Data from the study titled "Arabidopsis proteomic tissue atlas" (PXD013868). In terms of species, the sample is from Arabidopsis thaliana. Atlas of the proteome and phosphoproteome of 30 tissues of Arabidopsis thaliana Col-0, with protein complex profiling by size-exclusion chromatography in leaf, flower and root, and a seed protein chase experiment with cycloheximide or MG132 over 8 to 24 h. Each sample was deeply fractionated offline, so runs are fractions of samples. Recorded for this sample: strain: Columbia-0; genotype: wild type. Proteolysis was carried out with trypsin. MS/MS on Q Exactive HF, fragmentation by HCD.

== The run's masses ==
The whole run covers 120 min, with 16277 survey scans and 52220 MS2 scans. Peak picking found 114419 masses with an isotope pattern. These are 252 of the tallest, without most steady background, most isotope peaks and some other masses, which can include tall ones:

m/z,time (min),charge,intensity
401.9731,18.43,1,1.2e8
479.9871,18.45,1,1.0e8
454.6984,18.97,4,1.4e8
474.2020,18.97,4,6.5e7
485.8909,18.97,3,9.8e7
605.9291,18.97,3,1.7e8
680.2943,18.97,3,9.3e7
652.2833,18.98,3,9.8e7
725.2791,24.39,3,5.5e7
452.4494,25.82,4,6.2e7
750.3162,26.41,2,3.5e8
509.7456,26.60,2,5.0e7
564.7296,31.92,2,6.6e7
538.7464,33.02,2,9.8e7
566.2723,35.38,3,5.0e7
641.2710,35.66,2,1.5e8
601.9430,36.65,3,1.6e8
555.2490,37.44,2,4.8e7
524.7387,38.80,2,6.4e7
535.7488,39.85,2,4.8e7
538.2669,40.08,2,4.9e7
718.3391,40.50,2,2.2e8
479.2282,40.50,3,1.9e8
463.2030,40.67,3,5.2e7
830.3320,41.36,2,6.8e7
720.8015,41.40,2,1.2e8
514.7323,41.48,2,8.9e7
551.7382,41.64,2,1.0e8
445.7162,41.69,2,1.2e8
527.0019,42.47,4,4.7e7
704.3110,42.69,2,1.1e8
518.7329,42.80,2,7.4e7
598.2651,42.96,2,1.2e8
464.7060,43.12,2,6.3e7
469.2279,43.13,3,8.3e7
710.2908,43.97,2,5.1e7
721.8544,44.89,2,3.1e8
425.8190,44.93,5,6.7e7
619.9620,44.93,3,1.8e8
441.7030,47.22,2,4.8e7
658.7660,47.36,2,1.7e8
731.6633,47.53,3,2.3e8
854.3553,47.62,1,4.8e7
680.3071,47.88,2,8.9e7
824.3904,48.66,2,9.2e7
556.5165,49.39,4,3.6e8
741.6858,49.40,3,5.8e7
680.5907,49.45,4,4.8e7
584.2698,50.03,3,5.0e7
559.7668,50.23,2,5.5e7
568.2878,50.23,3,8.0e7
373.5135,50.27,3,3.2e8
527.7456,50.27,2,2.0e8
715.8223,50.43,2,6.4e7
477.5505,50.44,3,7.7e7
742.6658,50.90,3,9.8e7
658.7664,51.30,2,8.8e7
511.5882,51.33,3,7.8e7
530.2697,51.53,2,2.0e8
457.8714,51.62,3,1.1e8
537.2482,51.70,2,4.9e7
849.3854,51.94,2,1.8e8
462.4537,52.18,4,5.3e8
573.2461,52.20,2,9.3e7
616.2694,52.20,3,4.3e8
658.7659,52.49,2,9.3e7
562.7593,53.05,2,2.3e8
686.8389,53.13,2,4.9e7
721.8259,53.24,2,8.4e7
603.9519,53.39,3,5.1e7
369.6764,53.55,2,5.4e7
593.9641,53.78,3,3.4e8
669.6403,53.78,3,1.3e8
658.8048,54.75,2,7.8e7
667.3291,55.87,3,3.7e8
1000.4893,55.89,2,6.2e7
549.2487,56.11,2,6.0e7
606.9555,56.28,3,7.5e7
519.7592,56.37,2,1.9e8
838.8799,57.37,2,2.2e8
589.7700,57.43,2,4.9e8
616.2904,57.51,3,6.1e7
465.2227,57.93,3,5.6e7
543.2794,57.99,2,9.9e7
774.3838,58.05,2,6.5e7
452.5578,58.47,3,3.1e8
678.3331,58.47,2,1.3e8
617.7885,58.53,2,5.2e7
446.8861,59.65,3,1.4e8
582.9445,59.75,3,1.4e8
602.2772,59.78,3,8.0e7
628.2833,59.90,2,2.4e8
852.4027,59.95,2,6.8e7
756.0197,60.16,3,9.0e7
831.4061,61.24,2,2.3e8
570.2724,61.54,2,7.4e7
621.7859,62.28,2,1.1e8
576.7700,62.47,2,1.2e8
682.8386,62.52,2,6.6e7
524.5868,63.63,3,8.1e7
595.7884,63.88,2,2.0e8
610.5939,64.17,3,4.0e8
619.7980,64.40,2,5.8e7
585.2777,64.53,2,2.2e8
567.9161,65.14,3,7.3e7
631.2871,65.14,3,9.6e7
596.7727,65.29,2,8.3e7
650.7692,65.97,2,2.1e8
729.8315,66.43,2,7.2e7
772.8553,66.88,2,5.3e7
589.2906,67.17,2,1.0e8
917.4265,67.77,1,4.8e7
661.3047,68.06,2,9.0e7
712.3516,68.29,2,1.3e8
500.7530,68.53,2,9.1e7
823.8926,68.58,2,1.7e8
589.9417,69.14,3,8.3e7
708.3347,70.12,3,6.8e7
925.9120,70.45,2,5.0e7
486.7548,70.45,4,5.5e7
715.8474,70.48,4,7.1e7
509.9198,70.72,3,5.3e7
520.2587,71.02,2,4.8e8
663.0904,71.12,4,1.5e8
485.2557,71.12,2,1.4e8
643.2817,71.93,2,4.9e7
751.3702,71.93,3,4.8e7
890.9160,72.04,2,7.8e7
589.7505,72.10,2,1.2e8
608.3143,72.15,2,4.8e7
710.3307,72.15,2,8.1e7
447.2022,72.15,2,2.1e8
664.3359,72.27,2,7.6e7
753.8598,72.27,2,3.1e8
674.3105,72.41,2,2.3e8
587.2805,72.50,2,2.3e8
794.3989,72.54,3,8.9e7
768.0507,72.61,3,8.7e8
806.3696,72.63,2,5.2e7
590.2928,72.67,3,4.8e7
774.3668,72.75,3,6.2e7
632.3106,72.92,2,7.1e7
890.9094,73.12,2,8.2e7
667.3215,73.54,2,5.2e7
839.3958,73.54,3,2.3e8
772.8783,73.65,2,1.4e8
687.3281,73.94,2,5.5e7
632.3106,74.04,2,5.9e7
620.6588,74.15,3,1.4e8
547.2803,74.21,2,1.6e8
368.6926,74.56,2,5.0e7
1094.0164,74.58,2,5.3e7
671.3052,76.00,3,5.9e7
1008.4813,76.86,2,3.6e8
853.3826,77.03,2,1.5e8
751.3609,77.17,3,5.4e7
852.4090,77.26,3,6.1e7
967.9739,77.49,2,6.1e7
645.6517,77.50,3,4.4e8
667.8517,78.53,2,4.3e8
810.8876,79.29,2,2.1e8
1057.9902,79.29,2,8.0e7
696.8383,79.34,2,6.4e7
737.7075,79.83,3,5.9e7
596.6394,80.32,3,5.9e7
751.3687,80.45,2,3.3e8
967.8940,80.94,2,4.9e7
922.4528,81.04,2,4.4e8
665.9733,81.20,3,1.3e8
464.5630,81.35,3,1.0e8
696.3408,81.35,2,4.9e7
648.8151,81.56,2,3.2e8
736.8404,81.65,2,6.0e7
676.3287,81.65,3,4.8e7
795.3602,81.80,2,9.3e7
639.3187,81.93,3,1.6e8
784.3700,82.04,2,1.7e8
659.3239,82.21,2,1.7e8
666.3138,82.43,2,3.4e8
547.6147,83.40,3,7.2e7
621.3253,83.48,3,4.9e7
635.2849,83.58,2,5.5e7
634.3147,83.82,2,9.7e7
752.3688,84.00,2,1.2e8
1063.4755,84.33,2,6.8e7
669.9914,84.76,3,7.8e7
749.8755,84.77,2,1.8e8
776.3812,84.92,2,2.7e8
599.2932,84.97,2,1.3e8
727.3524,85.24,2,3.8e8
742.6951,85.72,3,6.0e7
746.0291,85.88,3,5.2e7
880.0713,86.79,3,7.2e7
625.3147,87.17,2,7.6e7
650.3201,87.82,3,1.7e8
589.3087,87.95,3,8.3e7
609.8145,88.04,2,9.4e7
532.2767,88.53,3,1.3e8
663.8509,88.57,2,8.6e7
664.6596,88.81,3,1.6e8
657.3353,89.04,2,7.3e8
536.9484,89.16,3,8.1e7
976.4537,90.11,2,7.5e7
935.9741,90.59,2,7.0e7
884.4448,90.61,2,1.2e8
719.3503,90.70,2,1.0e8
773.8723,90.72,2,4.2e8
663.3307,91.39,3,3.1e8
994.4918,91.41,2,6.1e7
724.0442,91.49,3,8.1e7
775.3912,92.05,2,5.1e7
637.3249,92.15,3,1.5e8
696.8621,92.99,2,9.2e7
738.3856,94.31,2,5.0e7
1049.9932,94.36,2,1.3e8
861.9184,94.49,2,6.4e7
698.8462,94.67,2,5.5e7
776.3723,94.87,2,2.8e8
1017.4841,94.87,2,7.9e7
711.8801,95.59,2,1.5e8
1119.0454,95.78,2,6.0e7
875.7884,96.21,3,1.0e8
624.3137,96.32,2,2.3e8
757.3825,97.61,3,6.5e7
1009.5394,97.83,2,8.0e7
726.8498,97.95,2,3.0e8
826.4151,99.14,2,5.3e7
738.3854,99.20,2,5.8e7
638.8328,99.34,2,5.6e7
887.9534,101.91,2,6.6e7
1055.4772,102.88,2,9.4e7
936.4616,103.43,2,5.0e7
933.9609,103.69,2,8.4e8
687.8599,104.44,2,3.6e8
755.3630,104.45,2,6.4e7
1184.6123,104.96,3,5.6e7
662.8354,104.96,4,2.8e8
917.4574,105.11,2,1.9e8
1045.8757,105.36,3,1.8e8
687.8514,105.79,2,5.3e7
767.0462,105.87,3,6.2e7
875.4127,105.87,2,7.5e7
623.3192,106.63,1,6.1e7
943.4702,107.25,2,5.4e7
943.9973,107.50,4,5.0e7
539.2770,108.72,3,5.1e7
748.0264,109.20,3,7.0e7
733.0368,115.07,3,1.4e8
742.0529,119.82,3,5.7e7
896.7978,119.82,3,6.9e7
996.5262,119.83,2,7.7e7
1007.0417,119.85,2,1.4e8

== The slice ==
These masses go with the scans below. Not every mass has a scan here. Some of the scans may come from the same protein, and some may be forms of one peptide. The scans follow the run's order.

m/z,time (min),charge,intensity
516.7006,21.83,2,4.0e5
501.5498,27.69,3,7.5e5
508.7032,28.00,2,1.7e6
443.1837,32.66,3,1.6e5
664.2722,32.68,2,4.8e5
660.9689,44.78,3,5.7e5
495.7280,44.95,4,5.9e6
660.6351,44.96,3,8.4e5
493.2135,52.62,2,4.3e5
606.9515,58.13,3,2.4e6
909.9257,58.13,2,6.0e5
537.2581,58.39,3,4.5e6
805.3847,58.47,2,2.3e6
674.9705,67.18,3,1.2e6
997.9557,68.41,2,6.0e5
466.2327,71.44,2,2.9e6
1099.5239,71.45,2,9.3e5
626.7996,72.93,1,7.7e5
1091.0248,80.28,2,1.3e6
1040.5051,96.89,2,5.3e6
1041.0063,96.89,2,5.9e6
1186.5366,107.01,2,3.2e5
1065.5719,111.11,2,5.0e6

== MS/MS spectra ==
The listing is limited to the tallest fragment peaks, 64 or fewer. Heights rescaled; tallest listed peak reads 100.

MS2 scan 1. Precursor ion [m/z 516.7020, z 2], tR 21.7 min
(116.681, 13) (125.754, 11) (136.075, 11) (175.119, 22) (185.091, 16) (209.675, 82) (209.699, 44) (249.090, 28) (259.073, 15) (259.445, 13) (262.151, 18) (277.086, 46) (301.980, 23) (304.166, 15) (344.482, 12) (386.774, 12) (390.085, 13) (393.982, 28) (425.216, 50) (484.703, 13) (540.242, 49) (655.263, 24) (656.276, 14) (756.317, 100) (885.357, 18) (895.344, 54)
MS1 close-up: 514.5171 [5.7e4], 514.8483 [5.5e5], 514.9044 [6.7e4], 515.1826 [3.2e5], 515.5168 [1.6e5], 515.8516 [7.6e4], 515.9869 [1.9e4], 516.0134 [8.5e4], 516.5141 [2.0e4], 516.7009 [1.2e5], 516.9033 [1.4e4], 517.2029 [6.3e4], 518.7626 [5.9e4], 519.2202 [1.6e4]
Rank 1: M(+15.99)ETDDYSR
Confidence: 99%
Not ruled out: none
From: Phosphoinositide phosphatase SAC6 (SAC6, Q7X911)
Peaks accounted for:
175.119 → y1 +R
262.151 → y2 +S
425.216 → y3 +Y
540.242 → y4 +D
655.263 → y5 +D
756.317 → y6 +T
885.357 → y7 +E
277.086 → b2 +M(+15.99)E
259.073 → b2-H2O
249.090 → a2
484.703 → prec-CH4SO^2
136.075 → imm(Y)

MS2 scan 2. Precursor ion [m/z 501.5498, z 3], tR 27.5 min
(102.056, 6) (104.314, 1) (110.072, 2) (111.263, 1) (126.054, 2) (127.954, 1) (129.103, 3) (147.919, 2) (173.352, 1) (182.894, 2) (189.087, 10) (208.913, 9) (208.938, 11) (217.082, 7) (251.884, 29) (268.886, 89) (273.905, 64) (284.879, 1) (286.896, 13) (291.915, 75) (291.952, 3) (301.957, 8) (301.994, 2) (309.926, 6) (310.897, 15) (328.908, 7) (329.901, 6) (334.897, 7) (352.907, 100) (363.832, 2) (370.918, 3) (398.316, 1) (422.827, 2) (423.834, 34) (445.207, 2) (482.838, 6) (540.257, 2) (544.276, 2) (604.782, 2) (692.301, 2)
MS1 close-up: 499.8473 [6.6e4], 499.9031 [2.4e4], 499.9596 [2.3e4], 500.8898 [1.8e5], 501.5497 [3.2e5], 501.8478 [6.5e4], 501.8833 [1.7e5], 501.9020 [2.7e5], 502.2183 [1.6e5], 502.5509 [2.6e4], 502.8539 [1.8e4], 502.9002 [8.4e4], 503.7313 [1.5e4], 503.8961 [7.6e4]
Rank 1: no reliable match

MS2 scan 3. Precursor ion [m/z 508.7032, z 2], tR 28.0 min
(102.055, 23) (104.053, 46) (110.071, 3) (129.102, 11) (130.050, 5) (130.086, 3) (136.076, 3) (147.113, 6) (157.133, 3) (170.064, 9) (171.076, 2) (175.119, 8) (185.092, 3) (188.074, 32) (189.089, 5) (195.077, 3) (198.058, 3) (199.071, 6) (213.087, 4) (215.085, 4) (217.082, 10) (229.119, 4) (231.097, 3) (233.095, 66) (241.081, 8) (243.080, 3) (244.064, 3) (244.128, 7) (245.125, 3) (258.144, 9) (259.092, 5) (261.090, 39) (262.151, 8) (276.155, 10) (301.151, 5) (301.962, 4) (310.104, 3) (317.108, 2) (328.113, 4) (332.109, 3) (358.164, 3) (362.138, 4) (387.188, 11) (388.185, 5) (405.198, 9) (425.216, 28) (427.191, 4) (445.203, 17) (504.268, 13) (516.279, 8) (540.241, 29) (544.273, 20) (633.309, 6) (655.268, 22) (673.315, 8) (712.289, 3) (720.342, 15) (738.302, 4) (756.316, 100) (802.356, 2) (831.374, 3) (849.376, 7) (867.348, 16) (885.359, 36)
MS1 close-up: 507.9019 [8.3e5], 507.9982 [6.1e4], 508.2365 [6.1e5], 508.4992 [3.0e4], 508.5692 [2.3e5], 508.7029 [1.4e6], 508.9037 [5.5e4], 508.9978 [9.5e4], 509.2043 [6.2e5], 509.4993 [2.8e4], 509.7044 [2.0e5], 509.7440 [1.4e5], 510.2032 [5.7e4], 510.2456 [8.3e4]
Against scan 1, this peptide measures about 16.00 Da lighter. The peaks in common include scan 1's y1, y2, y3, y4, y5, y6 and y7. Shifted by that mass: that scan's b2 to 261.090.
Rank 1: METDDYSR
Confidence: 99%
Not ruled out: none
From: Phosphoinositide phosphatase SAC6 (SAC6, Q7X911)
Peaks accounted for:
175.119 → y1 +R
262.151 → y2 +S
425.216 → y3 +Y
540.241 → y4 +D
655.268 → y5 +D
756.316 → y6 +T
885.359 → y7 +E
261.090 → b2 +ME
362.138 → b3 +T
245.125 → y2-NH3
738.302 → y6-H2O
867.348 → y7-H2O
243.080 → b2-H2O
233.095 → a2
189.089 → TD-CO internal
199.071 → TD-H2O internal
213.087 → ET-H2O internal
217.082 → TD internal
231.097 → ET internal
332.109 → TDD internal
102.055 → imm(E)
104.053 → imm(M)
136.076 → imm(Y)
Further peaks fit a co-eluting peptide: KDSGGVEESEVEEK, 3+, precursor 507.90. Ions: y1 147.113, b2 244.128, y2 276.155, b4 388.185, y3 405.198, b5 445.203, y4 504.268, b6 544.273, y5 633.309, b7 673.315, y6 720.342, b8 802.356

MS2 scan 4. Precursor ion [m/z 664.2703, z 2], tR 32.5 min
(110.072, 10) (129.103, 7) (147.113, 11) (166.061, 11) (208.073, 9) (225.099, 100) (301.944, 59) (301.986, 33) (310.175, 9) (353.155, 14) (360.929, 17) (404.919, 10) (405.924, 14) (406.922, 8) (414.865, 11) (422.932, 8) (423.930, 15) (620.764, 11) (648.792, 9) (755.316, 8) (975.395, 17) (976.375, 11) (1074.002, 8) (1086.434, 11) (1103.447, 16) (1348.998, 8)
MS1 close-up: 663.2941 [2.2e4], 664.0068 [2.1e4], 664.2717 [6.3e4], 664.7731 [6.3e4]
Rank 1: SHQNFDEC(+57.02)YK
Confidence: 99%
Not ruled out: none
From: Phosphoinositide phosphatase SAC6 (SAC6, Q7X911)
Peaks accounted for:
147.113 → y1 +K
310.175 → y2 +Y
975.395 → y7
1103.447 → y8 +Q
620.764 → y9^2 +H
225.099 → b2 +SH
353.155 → b3 +Q
129.103 → y1-H2O
1086.434 → y8-NH3
110.072 → imm(H)

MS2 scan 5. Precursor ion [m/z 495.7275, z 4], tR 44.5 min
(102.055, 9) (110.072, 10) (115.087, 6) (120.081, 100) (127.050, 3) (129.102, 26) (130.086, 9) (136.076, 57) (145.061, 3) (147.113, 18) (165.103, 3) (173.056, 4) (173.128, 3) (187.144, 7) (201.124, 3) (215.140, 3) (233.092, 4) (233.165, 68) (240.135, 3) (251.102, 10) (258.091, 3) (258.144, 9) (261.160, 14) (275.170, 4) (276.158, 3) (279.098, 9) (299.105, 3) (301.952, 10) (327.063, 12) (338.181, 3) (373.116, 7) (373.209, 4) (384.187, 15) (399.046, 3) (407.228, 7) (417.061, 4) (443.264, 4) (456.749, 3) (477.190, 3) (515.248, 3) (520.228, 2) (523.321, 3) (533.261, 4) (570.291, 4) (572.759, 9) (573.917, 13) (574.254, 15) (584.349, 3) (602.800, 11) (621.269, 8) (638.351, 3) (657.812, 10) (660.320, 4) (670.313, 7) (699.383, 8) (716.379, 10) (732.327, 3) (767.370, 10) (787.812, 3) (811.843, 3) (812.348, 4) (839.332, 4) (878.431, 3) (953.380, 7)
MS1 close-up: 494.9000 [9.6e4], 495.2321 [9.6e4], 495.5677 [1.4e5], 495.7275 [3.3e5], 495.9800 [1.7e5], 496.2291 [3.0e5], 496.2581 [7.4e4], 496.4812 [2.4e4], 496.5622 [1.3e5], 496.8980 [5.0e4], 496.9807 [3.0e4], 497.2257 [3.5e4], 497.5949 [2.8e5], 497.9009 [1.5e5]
Rank 1: FLPC(+57.02)DHSLENPHEEQK
Confidence: 90%
Not ruled out: none
From: Phosphoinositide phosphatase SAC6 (SAC6, Q7X911)
Peaks accounted for:
147.113 → y1 +K
275.170 → y2 +Q
533.261 → y4 +EE
670.313 → y5 +H
767.370 → y6 +P
384.187 → y6^2
811.843 → y13^2
573.917 → y14^3 +P
261.160 → b2 +FL
129.102 → y1-H2O
130.086 → y1-NH3
258.144 → y2-NH3
515.248 → y4-H2O
233.165 → a2
173.128 → SL-CO internal
201.124 → SL internal
258.091 → PC(+57.02) internal
338.181 → HSL internal
373.116 → PC(+57.02)D internal
102.055 → imm(E)
110.072 → imm(H)
120.081 → imm(F)
574.254 → y14^3 M+1
812.348 → y13^2 M+1

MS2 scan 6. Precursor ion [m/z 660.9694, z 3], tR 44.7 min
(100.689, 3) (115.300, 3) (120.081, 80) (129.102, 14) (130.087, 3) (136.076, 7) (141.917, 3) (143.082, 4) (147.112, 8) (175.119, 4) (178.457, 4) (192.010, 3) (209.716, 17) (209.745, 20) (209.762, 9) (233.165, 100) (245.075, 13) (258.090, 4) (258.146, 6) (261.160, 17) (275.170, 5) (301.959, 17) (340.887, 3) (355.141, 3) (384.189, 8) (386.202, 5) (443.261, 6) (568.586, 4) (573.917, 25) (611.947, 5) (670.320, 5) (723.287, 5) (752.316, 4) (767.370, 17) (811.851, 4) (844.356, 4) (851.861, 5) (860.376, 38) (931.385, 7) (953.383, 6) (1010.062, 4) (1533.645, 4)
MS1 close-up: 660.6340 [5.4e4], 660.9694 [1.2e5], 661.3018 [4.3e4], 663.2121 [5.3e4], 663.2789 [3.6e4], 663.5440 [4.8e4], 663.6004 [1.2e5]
Rank 1: FLPC(+57.02)DHSLENPHEEQK picked at isotope +1
Confidence: 90%
Not ruled out: none
From: Phosphoinositide phosphatase SAC6 (SAC6, Q7X911)
Peaks accounted for:
147.112 → y1 +K
275.170 → y2 +Q
670.320 → y5 +HEE
767.370 → y6 +P
384.189 → y6^2
811.851 → y13^2
860.376 → y14^2 +P
573.917 → y14^3
261.160 → b2 +FL
129.102 → y1-H2O
130.087 → y1-NH3
258.146 → y2-NH3
386.202 → y3-H2O
851.861 → y14-NH3^2
752.316 → b6-H2O
844.356 → b14-H2O^2
233.165 → a2
258.090 → PC(+57.02) internal
120.081 → imm(F)

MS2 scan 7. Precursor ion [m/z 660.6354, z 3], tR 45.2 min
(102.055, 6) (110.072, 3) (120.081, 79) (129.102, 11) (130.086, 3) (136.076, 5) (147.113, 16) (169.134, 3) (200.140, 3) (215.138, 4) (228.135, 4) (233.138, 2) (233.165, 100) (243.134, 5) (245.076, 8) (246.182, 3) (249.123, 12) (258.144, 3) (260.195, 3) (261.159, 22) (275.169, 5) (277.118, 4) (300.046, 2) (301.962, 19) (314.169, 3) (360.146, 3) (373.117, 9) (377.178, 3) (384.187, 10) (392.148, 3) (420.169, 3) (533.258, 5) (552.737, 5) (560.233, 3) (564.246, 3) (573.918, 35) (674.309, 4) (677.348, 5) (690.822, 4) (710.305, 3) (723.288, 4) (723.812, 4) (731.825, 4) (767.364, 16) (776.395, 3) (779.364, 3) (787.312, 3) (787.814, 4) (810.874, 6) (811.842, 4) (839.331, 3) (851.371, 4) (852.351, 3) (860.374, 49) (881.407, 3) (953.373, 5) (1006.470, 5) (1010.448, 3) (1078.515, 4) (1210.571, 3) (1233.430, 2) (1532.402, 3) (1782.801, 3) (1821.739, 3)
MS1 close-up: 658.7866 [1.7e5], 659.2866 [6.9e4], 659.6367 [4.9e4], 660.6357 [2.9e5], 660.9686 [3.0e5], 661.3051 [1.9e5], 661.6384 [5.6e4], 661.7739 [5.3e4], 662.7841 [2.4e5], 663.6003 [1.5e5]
The same neutral mass as scan 5, at another charge. Recurring here: scan 5's b2, y1, y2, y4, y6, y6^2, y13^2 and y14^3.
Rank 1: FLPC(+57.02)DHSLENPHEEQK
Confidence: 99%
Not ruled out: none
From: Phosphoinositide phosphatase SAC6 (SAC6, Q7X911)
Peaks accounted for:
147.113 → y1 +K
275.169 → y2 +Q
533.258 → y4 +EE
767.364 → y6 +PH
384.187 → y6^2
881.407 → y7 +N
1010.448 → y8 +E
1210.571 → y10 +SL
674.309 → y11^2 +H
731.825 → y12^2 +D
811.842 → y13^2 +C(+57.02)
860.374 → y14^2 +P
573.918 → y14^3
261.159 → b2 +FL
129.102 → y1-H2O
130.086 → y1-NH3
258.144 → y2-NH3
851.371 → y14-H2O^2
233.165 → a2
215.138 → LE-CO internal
243.134 → LE internal
373.117 → PC(+57.02)D internal
102.055 → imm(E)
110.072 → imm(H)
120.081 → imm(F)

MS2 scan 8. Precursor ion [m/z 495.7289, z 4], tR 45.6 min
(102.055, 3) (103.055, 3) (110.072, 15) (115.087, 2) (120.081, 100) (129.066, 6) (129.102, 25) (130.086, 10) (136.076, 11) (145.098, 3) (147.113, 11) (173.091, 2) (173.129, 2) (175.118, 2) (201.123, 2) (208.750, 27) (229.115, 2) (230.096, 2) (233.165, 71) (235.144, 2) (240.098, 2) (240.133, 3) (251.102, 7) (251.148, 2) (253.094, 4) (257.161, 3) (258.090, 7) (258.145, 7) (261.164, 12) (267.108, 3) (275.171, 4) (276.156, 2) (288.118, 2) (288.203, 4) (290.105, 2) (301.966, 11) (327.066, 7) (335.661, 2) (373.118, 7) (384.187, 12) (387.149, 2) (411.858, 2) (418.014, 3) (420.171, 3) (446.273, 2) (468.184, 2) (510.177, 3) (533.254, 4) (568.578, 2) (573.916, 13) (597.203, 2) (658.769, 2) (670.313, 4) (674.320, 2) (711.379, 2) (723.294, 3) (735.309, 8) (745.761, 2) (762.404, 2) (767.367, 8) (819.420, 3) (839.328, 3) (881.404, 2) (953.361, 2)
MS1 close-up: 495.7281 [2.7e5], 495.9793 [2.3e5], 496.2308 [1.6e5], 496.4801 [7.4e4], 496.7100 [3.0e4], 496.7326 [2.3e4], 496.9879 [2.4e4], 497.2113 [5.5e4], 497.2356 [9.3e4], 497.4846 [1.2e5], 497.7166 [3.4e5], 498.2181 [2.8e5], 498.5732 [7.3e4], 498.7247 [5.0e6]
Same neutral mass as scan 7, in a different charge state and at about the same time. Shared peaks include scan 7's y1, y2, y4, y6, y6^2, y7, y11^2 and y14^3.
Rank 1: FLPC(+57.02)DHSLENPHEEQK
Confidence: 99%
Not ruled out: none
From: Phosphoinositide phosphatase SAC6 (SAC6, Q7X911)
Peaks accounted for:
147.113 → y1 +K
275.171 → y2 +Q
533.254 → y4 +EE
670.313 → y5 +H
335.661 → y5^2
767.367 → y6 +P
384.187 → y6^2
881.404 → y7 +N
674.320 → y11^2
573.916 → y14^3 +PC(+57.02)D
129.102 → y1-H2O
130.086 → y1-NH3
257.161 → y2-H2O
258.145 → y2-NH3
233.165 → a2
173.129 → SL-CO internal
201.123 → SL internal
230.096 → PC(+57.02)-CO internal
253.094 → DH internal
258.090 → PC(+57.02) internal
267.108 → HE internal
373.118 → PC(+57.02)D internal
387.149 → EEQ internal
510.177 → PC(+57.02)DH internal
102.055 → imm(E)
110.072 → imm(H)
120.081 → imm(F)

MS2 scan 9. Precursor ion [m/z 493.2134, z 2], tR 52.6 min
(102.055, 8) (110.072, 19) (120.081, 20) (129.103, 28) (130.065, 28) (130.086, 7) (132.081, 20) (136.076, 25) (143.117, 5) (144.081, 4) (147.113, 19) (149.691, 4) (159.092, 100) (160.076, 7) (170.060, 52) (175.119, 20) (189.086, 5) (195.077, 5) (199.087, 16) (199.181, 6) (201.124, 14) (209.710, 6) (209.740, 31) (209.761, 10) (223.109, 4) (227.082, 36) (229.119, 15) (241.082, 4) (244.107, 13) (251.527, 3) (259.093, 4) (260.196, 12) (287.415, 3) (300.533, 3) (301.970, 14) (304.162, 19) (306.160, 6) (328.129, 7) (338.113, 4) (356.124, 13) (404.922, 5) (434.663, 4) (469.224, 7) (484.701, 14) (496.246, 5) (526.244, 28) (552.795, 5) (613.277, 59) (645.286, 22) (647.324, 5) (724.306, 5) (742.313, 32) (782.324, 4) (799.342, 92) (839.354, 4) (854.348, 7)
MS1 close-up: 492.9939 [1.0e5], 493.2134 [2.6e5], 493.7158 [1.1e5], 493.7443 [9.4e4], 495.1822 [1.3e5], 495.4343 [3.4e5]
Rank 1: WGESGYMR
Confidence: 99%
Not ruled out: none
From: Senescence-specific cysteine protease SAG12 (SAG12, Q9FJ47)
Peaks accounted for:
175.119 → y1 +R
306.160 → y2 +M
469.224 → y3 +Y
526.244 → y4 +G
613.277 → y5 +S
742.313 → y6 +E
799.342 → y7 +G
244.107 → b2 +WG
724.306 → y6-H2O
484.701 → prec-NH3^2
102.055 → imm(E)
136.076 → imm(Y)
159.092 → imm(W)

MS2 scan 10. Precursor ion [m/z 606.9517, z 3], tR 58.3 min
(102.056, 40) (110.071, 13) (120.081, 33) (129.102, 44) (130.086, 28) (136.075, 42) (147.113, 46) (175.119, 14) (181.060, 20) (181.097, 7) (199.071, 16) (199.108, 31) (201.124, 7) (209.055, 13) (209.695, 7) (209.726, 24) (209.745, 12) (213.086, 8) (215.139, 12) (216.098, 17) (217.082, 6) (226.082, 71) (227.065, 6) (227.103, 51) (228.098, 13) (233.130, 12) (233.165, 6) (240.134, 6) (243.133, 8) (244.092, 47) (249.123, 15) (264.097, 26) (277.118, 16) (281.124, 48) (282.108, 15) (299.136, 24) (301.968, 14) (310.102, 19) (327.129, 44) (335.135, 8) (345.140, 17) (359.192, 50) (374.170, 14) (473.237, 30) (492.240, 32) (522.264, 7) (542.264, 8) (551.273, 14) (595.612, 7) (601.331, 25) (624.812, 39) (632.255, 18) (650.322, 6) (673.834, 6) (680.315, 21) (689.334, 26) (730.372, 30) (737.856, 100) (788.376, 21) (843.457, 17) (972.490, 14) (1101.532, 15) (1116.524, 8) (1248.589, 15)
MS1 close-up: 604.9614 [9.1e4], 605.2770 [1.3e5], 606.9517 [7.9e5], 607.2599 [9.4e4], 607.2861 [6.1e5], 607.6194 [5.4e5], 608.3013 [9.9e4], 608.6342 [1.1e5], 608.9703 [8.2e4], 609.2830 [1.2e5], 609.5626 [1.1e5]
Rank 1: ENTPEFEELEKNPDK
Confidence: 99%
Not ruled out: none
From: Linoleate 9S-lipoxygenase 1 (LOX1, Q06327)
Peaks accounted for:
147.113 → y1 +K
359.192 → y3 +PD
473.237 → y4 +N
601.331 → y5 +K
730.372 → y6 +E
843.457 → y7 +L
972.490 → y8 +E
1101.532 → y9 +E
551.273 → y9^2
624.812 → y10^2 +F
689.334 → y11^2 +E
737.856 → y12^2 +P
492.240 → y12^3
788.376 → y13^2 +T
244.092 → b2 +EN
345.140 → b3 +T
129.102 → y1-H2O
130.086 → y1-NH3
542.264 → y9-H2O^2
680.315 → y11-H2O^2
226.082 → b2-H2O
227.065 → b2-NH3
327.129 → b3-H2O
102.056 → a1
216.098 → a2
181.097 → TP-H2O internal
199.108 → TP internal
213.086 → PD internal
215.139 → EL-CO internal
227.103 → PE internal
243.133 → EL internal
249.123 → EF-CO internal
277.118 → EF internal
374.170 → PEF internal
632.255 → PEFEE internal
120.081 → imm(F)

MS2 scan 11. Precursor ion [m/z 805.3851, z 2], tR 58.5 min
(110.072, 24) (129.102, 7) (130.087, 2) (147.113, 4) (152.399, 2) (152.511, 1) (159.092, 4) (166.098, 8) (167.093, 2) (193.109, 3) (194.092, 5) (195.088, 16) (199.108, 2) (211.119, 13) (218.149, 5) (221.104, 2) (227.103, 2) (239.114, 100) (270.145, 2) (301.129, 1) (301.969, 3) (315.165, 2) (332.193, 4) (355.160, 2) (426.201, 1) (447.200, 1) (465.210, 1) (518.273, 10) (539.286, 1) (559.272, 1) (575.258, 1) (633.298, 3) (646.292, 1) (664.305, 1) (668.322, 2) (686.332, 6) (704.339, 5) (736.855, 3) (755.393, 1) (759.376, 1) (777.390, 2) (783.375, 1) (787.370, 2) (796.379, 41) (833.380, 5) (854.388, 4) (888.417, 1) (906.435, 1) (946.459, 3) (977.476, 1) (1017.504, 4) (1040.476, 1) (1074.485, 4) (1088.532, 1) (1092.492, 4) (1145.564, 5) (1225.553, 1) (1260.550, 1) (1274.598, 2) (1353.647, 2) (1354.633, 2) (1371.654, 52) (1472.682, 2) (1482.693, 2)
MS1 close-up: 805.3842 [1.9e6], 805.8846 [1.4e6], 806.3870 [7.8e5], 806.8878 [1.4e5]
Rank 1: HTPEGAALEADWNAK
Confidence: 99%
Not ruled out: none
From: Transketolase-2, chloroplastic (TKL-2, F4IW47)
Peaks accounted for:
147.113 → y1 +K
218.149 → y2 +A
332.193 → y3 +N
518.273 → y4 +W
633.298 → y5 +D
704.339 → y6 +A
833.380 → y7 +E
946.459 → y8 +L
1017.504 → y9 +A
1088.532 → y10 +A
1145.564 → y11 +G
1274.598 → y12 +E
1371.654 → y13 +P
686.332 → y13^2
1472.682 → y14 +T
736.855 → y14^2
239.114 → b2 +HT
465.210 → b4 +PE
664.305 → b7 +GAA
777.390 → b8 +L
906.435 → b9 +E
977.476 → b10 +A
1092.492 → b11 +D
129.102 → y1-H2O
130.087 → y1-NH3
315.165 → y3-NH3
1353.647 → y13-H2O
1354.633 → y13-NH3
221.104 → b2-H2O
447.200 → b4-H2O
575.258 → b6-H2O
646.292 → b7-H2O
759.376 → b8-H2O
888.417 → b9-H2O
1074.485 → b11-H2O
1260.550 → b12-H2O
211.119 → a2
796.379 → prec-H2O^2
199.108 → TP internal
227.103 → PE internal
301.129 → WN internal
355.160 → PEGA internal
426.201 → PEGAA internal
539.286 → PEGAAL internal
110.072 → imm(H)
159.092 → imm(W)

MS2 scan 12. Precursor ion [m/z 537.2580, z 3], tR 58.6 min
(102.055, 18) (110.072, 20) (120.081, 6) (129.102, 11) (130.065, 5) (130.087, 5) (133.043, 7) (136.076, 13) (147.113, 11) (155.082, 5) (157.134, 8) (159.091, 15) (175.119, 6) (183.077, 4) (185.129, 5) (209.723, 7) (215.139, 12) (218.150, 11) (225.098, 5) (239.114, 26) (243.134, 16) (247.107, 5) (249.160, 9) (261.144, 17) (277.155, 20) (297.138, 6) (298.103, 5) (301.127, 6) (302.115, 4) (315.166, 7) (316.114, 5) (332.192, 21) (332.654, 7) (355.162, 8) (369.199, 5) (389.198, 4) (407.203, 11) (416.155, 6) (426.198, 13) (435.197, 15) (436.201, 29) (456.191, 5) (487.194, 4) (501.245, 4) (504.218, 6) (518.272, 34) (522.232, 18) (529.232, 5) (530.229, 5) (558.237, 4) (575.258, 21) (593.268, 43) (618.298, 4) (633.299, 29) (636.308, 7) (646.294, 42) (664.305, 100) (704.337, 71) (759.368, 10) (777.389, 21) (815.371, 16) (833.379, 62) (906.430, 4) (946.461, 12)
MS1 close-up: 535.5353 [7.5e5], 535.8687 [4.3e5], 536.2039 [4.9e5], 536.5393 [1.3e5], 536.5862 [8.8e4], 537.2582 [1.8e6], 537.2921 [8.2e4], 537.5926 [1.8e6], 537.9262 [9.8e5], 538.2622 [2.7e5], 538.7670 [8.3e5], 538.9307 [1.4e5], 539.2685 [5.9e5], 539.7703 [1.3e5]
Same neutral mass as scan 11, in a different charge state and at about the same time. The peaks in common include scan 11's y1, y2, y3, y4, y5, y6, y7 and y8.
Rank 1: HTPEGAALEADWNAK
Confidence: 99%
Not ruled out: none
From: Transketolase-2, chloroplastic (TKL-2, F4IW47)
Peaks accounted for:
147.113 → y1 +K
218.150 → y2 +A
332.192 → y3 +N
518.272 → y4 +W
633.299 → y5 +D
704.337 → y6 +A
833.379 → y7 +E
946.461 → y8 +L
239.114 → b2 +HT
522.232 → b5 +PEG
593.268 → b6 +A
297.138 → b6^2
664.305 → b7 +A
332.654 → b7^2
777.389 → b8 +L
389.198 → b8^2
906.430 → b9 +E
129.102 → y1-H2O
130.087 → y1-NH3
315.166 → y3-NH3
501.245 → y4-NH3
815.371 → y7-H2O
504.218 → b5-H2O
575.258 → b6-H2O
646.294 → b7-H2O
636.308 → a7
157.134 → AL-CO internal
185.129 → AL internal
215.139 → LE-CO internal
243.134 → LE internal
298.103 → EAD-H2O internal
301.127 → WN internal
302.115 → DW internal
316.114 → EAD internal
355.162 → PEGA internal
416.155 → DWN internal
426.198 → PEGAA internal
487.194 → ADWN internal
102.055 → imm(E)
110.072 → imm(H)
159.091 → imm(W)

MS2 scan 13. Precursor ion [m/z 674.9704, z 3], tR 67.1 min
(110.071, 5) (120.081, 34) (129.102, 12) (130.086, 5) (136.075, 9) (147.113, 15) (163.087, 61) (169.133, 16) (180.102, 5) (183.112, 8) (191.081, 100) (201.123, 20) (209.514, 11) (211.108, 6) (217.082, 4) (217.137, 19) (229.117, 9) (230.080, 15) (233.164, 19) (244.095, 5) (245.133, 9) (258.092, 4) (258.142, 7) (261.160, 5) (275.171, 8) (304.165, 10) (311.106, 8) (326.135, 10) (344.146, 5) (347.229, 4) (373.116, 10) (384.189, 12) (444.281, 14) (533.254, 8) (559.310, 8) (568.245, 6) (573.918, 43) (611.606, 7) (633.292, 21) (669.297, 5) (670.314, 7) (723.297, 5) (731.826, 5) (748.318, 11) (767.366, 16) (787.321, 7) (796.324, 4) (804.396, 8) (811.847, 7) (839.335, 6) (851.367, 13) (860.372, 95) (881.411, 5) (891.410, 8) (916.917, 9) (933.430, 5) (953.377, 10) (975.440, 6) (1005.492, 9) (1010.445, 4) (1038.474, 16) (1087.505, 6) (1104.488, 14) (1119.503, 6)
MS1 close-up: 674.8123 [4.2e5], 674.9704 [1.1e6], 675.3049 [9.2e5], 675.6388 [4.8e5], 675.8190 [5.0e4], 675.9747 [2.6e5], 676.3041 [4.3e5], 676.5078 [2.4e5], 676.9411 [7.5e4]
Relative to scan 8, this peptide measures about 43.00 Da heavier. The peaks in common include that scan's y1, y2, y4, y5, y6, y6^2, y7 and y14^3.
Rank 1: (+43.01)-FLPC(+57.02)DHSLENPHEEQK
Confidence: 90%
Not ruled out: none
From: Phosphoinositide phosphatase SAC6 (SAC6, Q7X911)
Peaks accounted for:
147.113 → y1 +K
275.171 → y2 +Q
533.254 → y4 +EE
670.314 → y5 +H
767.366 → y6 +P
384.189 → y6^2
881.411 → y7 +N
1010.445 → y8 +E
731.826 → y12^2
811.847 → y13^2 +C(+57.02)
860.372 → y14^2 +P
573.918 → y14^3
916.917 → y15^2 +L
191.081 → b1 +(+43.01)-F
304.165 → b2 +L
129.102 → y1-H2O
130.086 → y1-NH3
258.142 → y2-NH3
851.367 → y14-H2O^2
163.087 → a1
669.297 → prec-NH3^3
183.112 → SL-H2O internal
201.123 → SL internal
244.095 → EN internal
258.092 → PC(+57.02) internal
373.116 → PC(+57.02)D internal
110.071 → imm(H)
120.081 → imm(F)

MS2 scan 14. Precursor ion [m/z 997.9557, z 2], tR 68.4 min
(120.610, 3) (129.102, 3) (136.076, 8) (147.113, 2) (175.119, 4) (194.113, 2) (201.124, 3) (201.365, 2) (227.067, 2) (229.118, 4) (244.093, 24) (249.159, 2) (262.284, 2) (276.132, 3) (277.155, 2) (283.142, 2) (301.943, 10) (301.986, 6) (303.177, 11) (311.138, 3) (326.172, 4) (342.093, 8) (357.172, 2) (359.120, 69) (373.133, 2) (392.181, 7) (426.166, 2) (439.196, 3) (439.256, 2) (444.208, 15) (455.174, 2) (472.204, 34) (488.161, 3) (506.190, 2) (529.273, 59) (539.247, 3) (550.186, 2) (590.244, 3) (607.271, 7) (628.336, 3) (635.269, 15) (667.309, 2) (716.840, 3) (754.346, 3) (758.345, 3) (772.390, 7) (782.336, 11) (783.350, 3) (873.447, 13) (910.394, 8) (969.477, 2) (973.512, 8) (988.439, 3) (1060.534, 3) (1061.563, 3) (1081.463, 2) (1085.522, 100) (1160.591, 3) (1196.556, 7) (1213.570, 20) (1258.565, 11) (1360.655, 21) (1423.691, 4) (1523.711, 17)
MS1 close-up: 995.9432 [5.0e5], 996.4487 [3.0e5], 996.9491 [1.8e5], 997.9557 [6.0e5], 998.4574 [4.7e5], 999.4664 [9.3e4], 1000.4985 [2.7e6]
Rank 1: DQDIYFQPDTGSVPEQR
Confidence: 99%
Not ruled out: none
From: Ras-related protein RABG3b (RABG3B, O04157)
Peaks accounted for:
175.119 → y1 +R
303.177 → y2 +Q
529.273 → y4 +PE
628.336 → y5 +V
772.390 → y7 +GS
873.447 → y8 +T
1085.522 → y10 +PD
1213.570 → y11 +Q
1360.655 → y12 +F
1523.711 → y13 +Y
244.093 → b2 +DQ
359.120 → b3 +D
472.204 → b4 +I
635.269 → b5 +Y
782.336 → b6 +F
910.394 → b7 +Q
1196.556 → y11-NH3
227.067 → b2-NH3
342.093 → b3-NH3
455.174 → b4-NH3
444.208 → a4
607.271 → a5
754.346 → a6
201.124 → DI-CO internal
229.118 → DI internal
249.159 → IY-CO internal
276.132 → FQ internal
277.155 → IY internal
283.142 → YF-CO internal
311.138 → YF internal
326.172 → VPE internal
392.181 → DIY internal
439.196 → YFQ internal
539.247 → DIYF internal
136.076 → imm(Y)

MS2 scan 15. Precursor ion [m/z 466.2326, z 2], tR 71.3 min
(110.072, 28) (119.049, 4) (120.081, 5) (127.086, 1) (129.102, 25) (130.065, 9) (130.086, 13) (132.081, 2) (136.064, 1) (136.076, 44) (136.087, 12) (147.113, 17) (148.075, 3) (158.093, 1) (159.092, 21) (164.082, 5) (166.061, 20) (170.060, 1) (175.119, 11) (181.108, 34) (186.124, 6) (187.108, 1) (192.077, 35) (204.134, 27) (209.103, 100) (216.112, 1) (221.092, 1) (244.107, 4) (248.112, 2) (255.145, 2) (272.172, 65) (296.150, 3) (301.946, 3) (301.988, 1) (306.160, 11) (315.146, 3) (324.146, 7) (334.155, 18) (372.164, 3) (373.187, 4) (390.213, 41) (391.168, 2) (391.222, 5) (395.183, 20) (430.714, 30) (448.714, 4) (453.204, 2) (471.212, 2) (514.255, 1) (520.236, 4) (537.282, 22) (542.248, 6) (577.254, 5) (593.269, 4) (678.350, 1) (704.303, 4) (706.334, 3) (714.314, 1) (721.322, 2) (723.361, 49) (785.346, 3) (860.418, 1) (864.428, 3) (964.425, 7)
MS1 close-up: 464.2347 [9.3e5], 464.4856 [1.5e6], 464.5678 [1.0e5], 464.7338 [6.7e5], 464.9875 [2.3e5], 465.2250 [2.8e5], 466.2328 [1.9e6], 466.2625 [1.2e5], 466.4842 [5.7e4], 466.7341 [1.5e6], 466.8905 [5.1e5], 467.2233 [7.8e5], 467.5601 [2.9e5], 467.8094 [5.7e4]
Rank 1: AHWFWGK
Confidence: 99%
Not ruled out: none
From: Sugar transport protein 4 (STP4, Q39228)
Peaks accounted for:
147.113 → y1 +K
204.134 → y2 +G
390.213 → y3 +W
537.282 → y4 +F
723.361 → y5 +W
860.418 → y6 +H
430.714 → y6^2
209.103 → b2 +AH
395.183 → b3 +W
542.248 → b4 +F
785.346 → b6 +WG
129.102 → y1-H2O
130.086 → y1-NH3
186.124 → y2-H2O
187.108 → y2-NH3
373.187 → y3-NH3
706.334 → y5-NH3
181.108 → a2
514.255 → a4
216.112 → WG-CO internal
244.107 → WG internal
296.150 → HW-CO internal
306.160 → WF-CO internal
324.146 → HW internal
334.155 → WF internal
471.212 → HWF internal
520.236 → WFW internal
577.254 → WFWG internal
110.072 → imm(H)
120.081 → imm(F)
159.092 → imm(W)

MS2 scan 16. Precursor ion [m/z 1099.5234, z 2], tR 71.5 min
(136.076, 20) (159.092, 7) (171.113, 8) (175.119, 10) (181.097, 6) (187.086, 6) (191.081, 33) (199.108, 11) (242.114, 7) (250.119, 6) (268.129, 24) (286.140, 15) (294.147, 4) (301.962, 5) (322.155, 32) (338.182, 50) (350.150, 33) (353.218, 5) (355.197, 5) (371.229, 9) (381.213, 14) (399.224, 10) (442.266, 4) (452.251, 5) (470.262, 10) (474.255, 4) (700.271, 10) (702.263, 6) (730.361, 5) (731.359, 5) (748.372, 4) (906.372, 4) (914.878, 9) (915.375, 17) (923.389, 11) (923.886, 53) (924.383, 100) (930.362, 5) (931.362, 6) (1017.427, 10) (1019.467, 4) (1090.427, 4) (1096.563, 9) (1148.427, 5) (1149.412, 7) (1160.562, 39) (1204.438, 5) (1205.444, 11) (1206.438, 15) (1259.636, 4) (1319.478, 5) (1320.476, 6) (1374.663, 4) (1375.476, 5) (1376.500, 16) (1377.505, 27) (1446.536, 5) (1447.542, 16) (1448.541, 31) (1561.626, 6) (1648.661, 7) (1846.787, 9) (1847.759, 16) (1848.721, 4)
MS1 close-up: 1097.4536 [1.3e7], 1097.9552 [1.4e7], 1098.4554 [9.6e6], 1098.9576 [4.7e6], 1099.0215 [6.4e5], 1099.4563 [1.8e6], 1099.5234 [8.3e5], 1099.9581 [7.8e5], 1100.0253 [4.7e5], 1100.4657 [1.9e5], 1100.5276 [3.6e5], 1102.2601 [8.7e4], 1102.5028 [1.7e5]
Rank 1: ATSITGYEDVPVNDEQALM(+15.99)K picked at isotope +1
Confidence: 85%
Not ruled out: none
From: Senescence-specific cysteine protease SAG12 (SAG12, Q9FJ47)
Peaks accounted for:
294.147 → y2 +M(+15.99)K
1160.562 → y10
1259.636 → y11 +V
1374.663 → y12 +D
474.255 → b5
1096.563 → y10-CH4SO
242.114 → b3-H2O
355.197 → b4-H2O
1019.467 → b10-H2O
136.076 → imm(Y)

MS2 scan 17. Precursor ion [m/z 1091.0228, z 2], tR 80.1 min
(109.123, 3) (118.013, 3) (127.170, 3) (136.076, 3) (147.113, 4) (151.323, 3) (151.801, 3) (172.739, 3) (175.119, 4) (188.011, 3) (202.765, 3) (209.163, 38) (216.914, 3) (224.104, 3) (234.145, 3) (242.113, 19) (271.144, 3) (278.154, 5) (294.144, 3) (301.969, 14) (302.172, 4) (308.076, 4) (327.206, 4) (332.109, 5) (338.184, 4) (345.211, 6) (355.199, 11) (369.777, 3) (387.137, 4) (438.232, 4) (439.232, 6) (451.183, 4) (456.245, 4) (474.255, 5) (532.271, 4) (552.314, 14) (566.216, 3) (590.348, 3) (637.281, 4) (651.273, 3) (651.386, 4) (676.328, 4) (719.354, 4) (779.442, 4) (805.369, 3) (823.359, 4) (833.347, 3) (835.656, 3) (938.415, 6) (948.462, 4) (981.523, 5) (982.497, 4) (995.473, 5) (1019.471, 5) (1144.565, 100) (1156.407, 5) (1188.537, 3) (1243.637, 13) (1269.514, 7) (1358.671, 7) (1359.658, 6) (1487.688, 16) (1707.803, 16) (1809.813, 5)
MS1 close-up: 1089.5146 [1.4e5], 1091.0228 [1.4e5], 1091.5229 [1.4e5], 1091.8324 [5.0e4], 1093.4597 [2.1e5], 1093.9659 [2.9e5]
Rank 1: ATSITGYEDVPVNDEQALMK
Confidence: 90%
Not ruled out: none
From: Senescence-specific cysteine protease SAG12 (SAG12, Q9FJ47)
Peaks accounted for:
147.113 → y1 +K
278.154 → y2 +M
948.462 → y8
1144.565 → y10 +PV
1243.637 → y11 +V
1358.671 → y12 +D
1487.688 → y13 +E
1707.803 → y15 +GY
474.255 → b5
938.415 → b9
242.113 → b3-H2O
355.199 → b4-H2O
456.245 → b5-H2O
676.328 → b7-H2O
805.369 → b8-H2O
1019.471 → b10-H2O
302.172 → TSI internal
451.183 → TGYE internal
136.076 → imm(Y)

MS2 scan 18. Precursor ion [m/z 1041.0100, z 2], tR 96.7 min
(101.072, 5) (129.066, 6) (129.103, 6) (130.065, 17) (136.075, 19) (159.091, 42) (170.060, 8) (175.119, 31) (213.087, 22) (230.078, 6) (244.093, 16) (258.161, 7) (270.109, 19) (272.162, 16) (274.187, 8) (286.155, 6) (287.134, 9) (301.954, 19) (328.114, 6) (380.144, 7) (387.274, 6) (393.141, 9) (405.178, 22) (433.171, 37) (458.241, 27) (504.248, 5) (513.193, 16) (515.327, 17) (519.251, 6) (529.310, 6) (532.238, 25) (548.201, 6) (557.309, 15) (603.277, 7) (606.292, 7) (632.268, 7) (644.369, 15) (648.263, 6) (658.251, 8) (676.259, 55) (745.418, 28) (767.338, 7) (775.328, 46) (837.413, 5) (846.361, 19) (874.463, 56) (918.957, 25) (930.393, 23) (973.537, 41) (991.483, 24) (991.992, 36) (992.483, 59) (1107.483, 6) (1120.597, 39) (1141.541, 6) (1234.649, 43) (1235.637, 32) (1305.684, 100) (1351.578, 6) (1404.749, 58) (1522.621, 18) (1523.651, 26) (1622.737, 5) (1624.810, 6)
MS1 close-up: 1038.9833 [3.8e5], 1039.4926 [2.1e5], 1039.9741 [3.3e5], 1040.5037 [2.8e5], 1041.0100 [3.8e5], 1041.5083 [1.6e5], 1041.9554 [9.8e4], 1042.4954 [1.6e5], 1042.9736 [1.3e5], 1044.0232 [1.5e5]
Rank 1: GADPDGYVANFVETEQIVR picked at isotope +1
Confidence: 99%
Not ruled out: none
From: Phosphoinositide phosphatase SAC6 (SAC6, Q7X911)
Peaks accounted for:
175.119 → y1 +R
274.187 → y2 +V
387.274 → y3 +I
515.327 → y4 +Q
644.369 → y5 +E
745.418 → y6 +T
874.463 → y7 +E
973.537 → y8 +V
1120.597 → y9 +F
1234.649 → y10 +N
1305.684 → y11 +A
1404.749 → y12 +V
1624.810 → y14 +GY
918.957 → y16^2 +PD
129.066 → b2 +GA
244.093 → b3 +D
513.193 → b6 +PDG
676.259 → b7 +Y
775.328 → b8 +V
846.361 → b9 +A
1107.483 → b11 +NF
658.251 → b7-H2O
101.072 → a2
648.263 → a7
213.087 → DP internal
270.109 → PDG internal
328.114 → DPD internal
433.171 → PDGY internal
532.238 → PDGYV internal
603.277 → PDGYVA internal
136.075 → imm(Y)

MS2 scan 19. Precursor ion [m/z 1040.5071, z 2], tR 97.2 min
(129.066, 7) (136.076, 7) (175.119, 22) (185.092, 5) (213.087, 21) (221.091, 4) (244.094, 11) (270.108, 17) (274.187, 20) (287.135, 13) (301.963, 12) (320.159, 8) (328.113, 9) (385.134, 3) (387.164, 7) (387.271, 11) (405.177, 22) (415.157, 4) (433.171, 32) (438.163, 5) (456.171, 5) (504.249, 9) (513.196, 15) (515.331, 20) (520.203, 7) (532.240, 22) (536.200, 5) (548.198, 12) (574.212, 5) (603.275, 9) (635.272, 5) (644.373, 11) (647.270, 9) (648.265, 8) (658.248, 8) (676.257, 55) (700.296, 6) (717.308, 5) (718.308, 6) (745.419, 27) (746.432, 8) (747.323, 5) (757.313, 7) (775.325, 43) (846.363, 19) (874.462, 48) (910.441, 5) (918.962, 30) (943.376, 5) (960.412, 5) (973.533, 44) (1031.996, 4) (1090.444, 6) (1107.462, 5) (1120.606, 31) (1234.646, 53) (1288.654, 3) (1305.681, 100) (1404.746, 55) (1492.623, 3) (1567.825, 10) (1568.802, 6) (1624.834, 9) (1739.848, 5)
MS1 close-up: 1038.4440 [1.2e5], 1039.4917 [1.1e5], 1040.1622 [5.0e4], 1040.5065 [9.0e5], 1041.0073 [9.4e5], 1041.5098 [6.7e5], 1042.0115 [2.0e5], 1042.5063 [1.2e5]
Rank 1: GADPDGYVANFVETEQIVR
Confidence: 99%
Not ruled out: none
From: Phosphoinositide phosphatase SAC6 (SAC6, Q7X911)
Peaks accounted for:
175.119 → y1 +R
274.187 → y2 +V
387.271 → y3 +I
515.331 → y4 +Q
644.373 → y5 +E
745.419 → y6 +T
874.462 → y7 +E
973.533 → y8 +V
1120.606 → y9 +F
1234.646 → y10 +N
1305.681 → y11 +A
1404.746 → y12 +V
1567.825 → y13 +Y
1624.834 → y14 +G
1739.848 → y15 +D
918.962 → y16^2 +P
129.066 → b2 +GA
244.094 → b3 +D
456.171 → b5 +PD
513.196 → b6 +G
676.257 → b7 +Y
775.325 → b8 +V
846.363 → b9 +A
960.412 → b10 +N
1288.654 → y11-NH3
910.441 → y16-NH3^2
438.163 → b5-H2O
658.248 → b7-H2O
757.313 → b8-H2O
943.376 → b10-NH3
1090.444 → b11-NH3
648.265 → a7
1031.996 → prec-NH3^2
185.092 → DP-CO internal
213.087 → DP internal
221.091 → GY internal
270.108 → PDG internal
320.159 → GYV internal
328.113 → DPD internal
385.134 → DPDG internal
433.171 → PDGY internal
532.240 → PDGYV internal
603.275 → PDGYVA internal
136.076 → imm(Y)

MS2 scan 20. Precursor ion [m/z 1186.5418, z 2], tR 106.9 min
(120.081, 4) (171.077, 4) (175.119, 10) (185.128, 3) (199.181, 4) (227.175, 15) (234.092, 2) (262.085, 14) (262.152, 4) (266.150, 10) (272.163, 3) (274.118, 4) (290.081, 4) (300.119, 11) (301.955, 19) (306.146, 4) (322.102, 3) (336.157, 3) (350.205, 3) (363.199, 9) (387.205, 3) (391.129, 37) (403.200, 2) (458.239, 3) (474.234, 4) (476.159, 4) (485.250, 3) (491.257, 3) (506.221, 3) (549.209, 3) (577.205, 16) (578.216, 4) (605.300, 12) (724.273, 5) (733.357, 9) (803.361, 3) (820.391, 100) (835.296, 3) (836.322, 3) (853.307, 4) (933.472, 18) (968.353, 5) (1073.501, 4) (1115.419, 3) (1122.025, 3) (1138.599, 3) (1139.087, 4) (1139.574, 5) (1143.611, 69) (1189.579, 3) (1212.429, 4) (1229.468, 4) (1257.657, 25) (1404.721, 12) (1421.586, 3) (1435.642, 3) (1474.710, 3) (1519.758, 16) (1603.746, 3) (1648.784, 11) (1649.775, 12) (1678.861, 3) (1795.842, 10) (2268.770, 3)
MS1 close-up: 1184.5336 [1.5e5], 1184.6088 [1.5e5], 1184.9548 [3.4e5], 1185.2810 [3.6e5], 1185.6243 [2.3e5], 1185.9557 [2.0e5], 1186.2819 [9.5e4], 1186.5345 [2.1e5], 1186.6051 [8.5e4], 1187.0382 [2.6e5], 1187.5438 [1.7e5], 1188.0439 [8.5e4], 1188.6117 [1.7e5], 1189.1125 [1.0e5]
Rank 1: TC(+57.02)EWFEDFNPLISQNQTSR
Confidence: 90%
Not ruled out: none
From: Extra-large guanine nucleotide-binding protein 2 (XLG2, C6KIE6)
Peaks accounted for:
175.119 → y1 +R
262.152 → y2 +S
363.199 → y3 +T
491.257 → y4 +Q
605.300 → y5 +N
733.357 → y6 +Q
820.391 → y7 +S
933.472 → y8 +I
1143.611 → y10 +PL
1257.657 → y11 +N
1404.721 → y12 +F
1519.758 → y13 +D
1648.784 → y14 +E
1795.842 → y15 +F
262.085 → b2 +TC(+57.02)
391.129 → b3 +E
577.205 → b4 +W
724.273 → b5 +F
853.307 → b6 +E
968.353 → b7 +D
1115.419 → b8 +F
1229.468 → b9 +N
474.234 → y4-NH3
803.361 → y7-NH3
835.296 → b6-H2O
1212.429 → b9-NH3
1421.586 → b11-H2O
234.092 → a2
549.209 → a4
199.181 → LI-CO internal
227.175 → LI internal
290.081 → C(+57.02)E internal
476.159 → C(+57.02)EW internal
120.081 → imm(F)
1649.775 → y14 M+1

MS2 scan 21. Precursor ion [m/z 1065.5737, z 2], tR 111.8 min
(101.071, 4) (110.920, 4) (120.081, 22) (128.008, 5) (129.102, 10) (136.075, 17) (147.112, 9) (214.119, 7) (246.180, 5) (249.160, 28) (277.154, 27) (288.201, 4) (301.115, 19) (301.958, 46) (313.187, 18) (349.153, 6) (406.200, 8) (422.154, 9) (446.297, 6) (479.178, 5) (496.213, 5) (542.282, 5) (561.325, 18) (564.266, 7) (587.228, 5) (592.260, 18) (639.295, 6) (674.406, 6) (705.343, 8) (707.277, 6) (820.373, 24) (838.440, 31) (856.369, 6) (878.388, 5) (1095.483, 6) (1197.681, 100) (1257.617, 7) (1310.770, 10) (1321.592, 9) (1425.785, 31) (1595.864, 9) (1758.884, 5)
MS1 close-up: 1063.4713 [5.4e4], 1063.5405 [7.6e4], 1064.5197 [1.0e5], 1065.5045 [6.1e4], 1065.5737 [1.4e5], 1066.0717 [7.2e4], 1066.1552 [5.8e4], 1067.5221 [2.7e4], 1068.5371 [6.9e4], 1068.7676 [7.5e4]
Rank 1: IYEEGIDLPNQALIDSIVK
Confidence: 99%
Not ruled out: none
From: Linoleate 9S-lipoxygenase 1 (LOX1, Q06327)
Peaks accounted for:
147.112 → y1 +K
246.180 → y2 +V
446.297 → y4 +SI
561.325 → y5 +D
674.406 → y6 +I
1197.681 → y11
1310.770 → y12 +L
1425.785 → y13 +D
277.154 → b2 +IY
406.200 → b3 +E
592.260 → b5 +EG
705.343 → b6 +I
820.373 → b7 +D
129.102 → y1-H2O
249.160 → a2
564.266 → a5
313.187 → QAL internal
422.154 → YEE internal
479.178 → YEEG internal
101.071 → imm(Q)
136.075 → imm(Y)

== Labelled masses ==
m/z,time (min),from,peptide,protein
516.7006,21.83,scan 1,M(+15.99)ETDDYSR,SAC6
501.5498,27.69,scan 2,unknown,-
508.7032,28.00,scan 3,METDDYSR,SAC6
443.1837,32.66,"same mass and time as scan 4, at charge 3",SHQNFDEC(+57.02)YK,SAC6
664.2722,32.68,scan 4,SHQNFDEC(+57.02)YK,SAC6
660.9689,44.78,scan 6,FLPC(+57.02)DHSLENPHEEQK picked at isotope +1,SAC6
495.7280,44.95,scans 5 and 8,FLPC(+57.02)DHSLENPHEEQK,SAC6
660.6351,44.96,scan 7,FLPC(+57.02)DHSLENPHEEQK,SAC6
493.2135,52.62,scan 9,WGESGYMR,SAG12
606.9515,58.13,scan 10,ENTPEFEELEKNPDK,LOX1
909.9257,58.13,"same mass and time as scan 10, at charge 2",ENTPEFEELEKNPDK,LOX1
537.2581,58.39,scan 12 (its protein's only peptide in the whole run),HTPEGAALEADWNAK,TKL-2 (rests on one peptide)
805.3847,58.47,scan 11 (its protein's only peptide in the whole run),HTPEGAALEADWNAK,TKL-2 (rests on one peptide)
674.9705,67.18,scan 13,(+43.01)-FLPC(+57.02)DHSLENPHEEQK,SAC6
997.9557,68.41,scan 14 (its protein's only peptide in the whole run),DQDIYFQPDTGSVPEQR,RABG3B (rests on one peptide)
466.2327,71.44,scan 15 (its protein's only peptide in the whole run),AHWFWGK,STP4 (rests on one peptide)
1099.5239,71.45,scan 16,ATSITGYEDVPVNDEQALM(+15.99)K picked at isotope +1,SAG12
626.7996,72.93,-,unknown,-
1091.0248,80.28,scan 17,ATSITGYEDVPVNDEQALMK,SAG12
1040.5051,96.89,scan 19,GADPDGYVANFVETEQIVR,SAC6
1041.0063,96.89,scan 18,GADPDGYVANFVETEQIVR picked at isotope +1,SAC6
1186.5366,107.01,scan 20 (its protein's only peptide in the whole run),TC(+57.02)EWFEDFNPLISQNQTSR,XLG2 (rests on one peptide)
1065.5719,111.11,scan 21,IYEEGIDLPNQALIDSIVK,LOX1

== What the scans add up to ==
- Scans 1, 3, 4, 5, 6, 7, 8, 13, 18 and 19: 4 peptides of Phosphoinositide phosphatase SAC6 (SAC6, Q7X911). These scans cover residues 102-117, 119-126, 232-250 and 431-440 of its 593 residues.
- Scans 9, 16 and 17: 2 peptides of Senescence-specific cysteine protease SAG12 (SAG12, Q9FJ47). These scans cover residues 234-253 and 316-323 of its 346 residues.
- Scans 10 and 21: 2 peptides of Linoleate 9S-lipoxygenase 1 (LOX1, Q06327). These scans cover residues 308-326 and 739-753 of its 859 residues.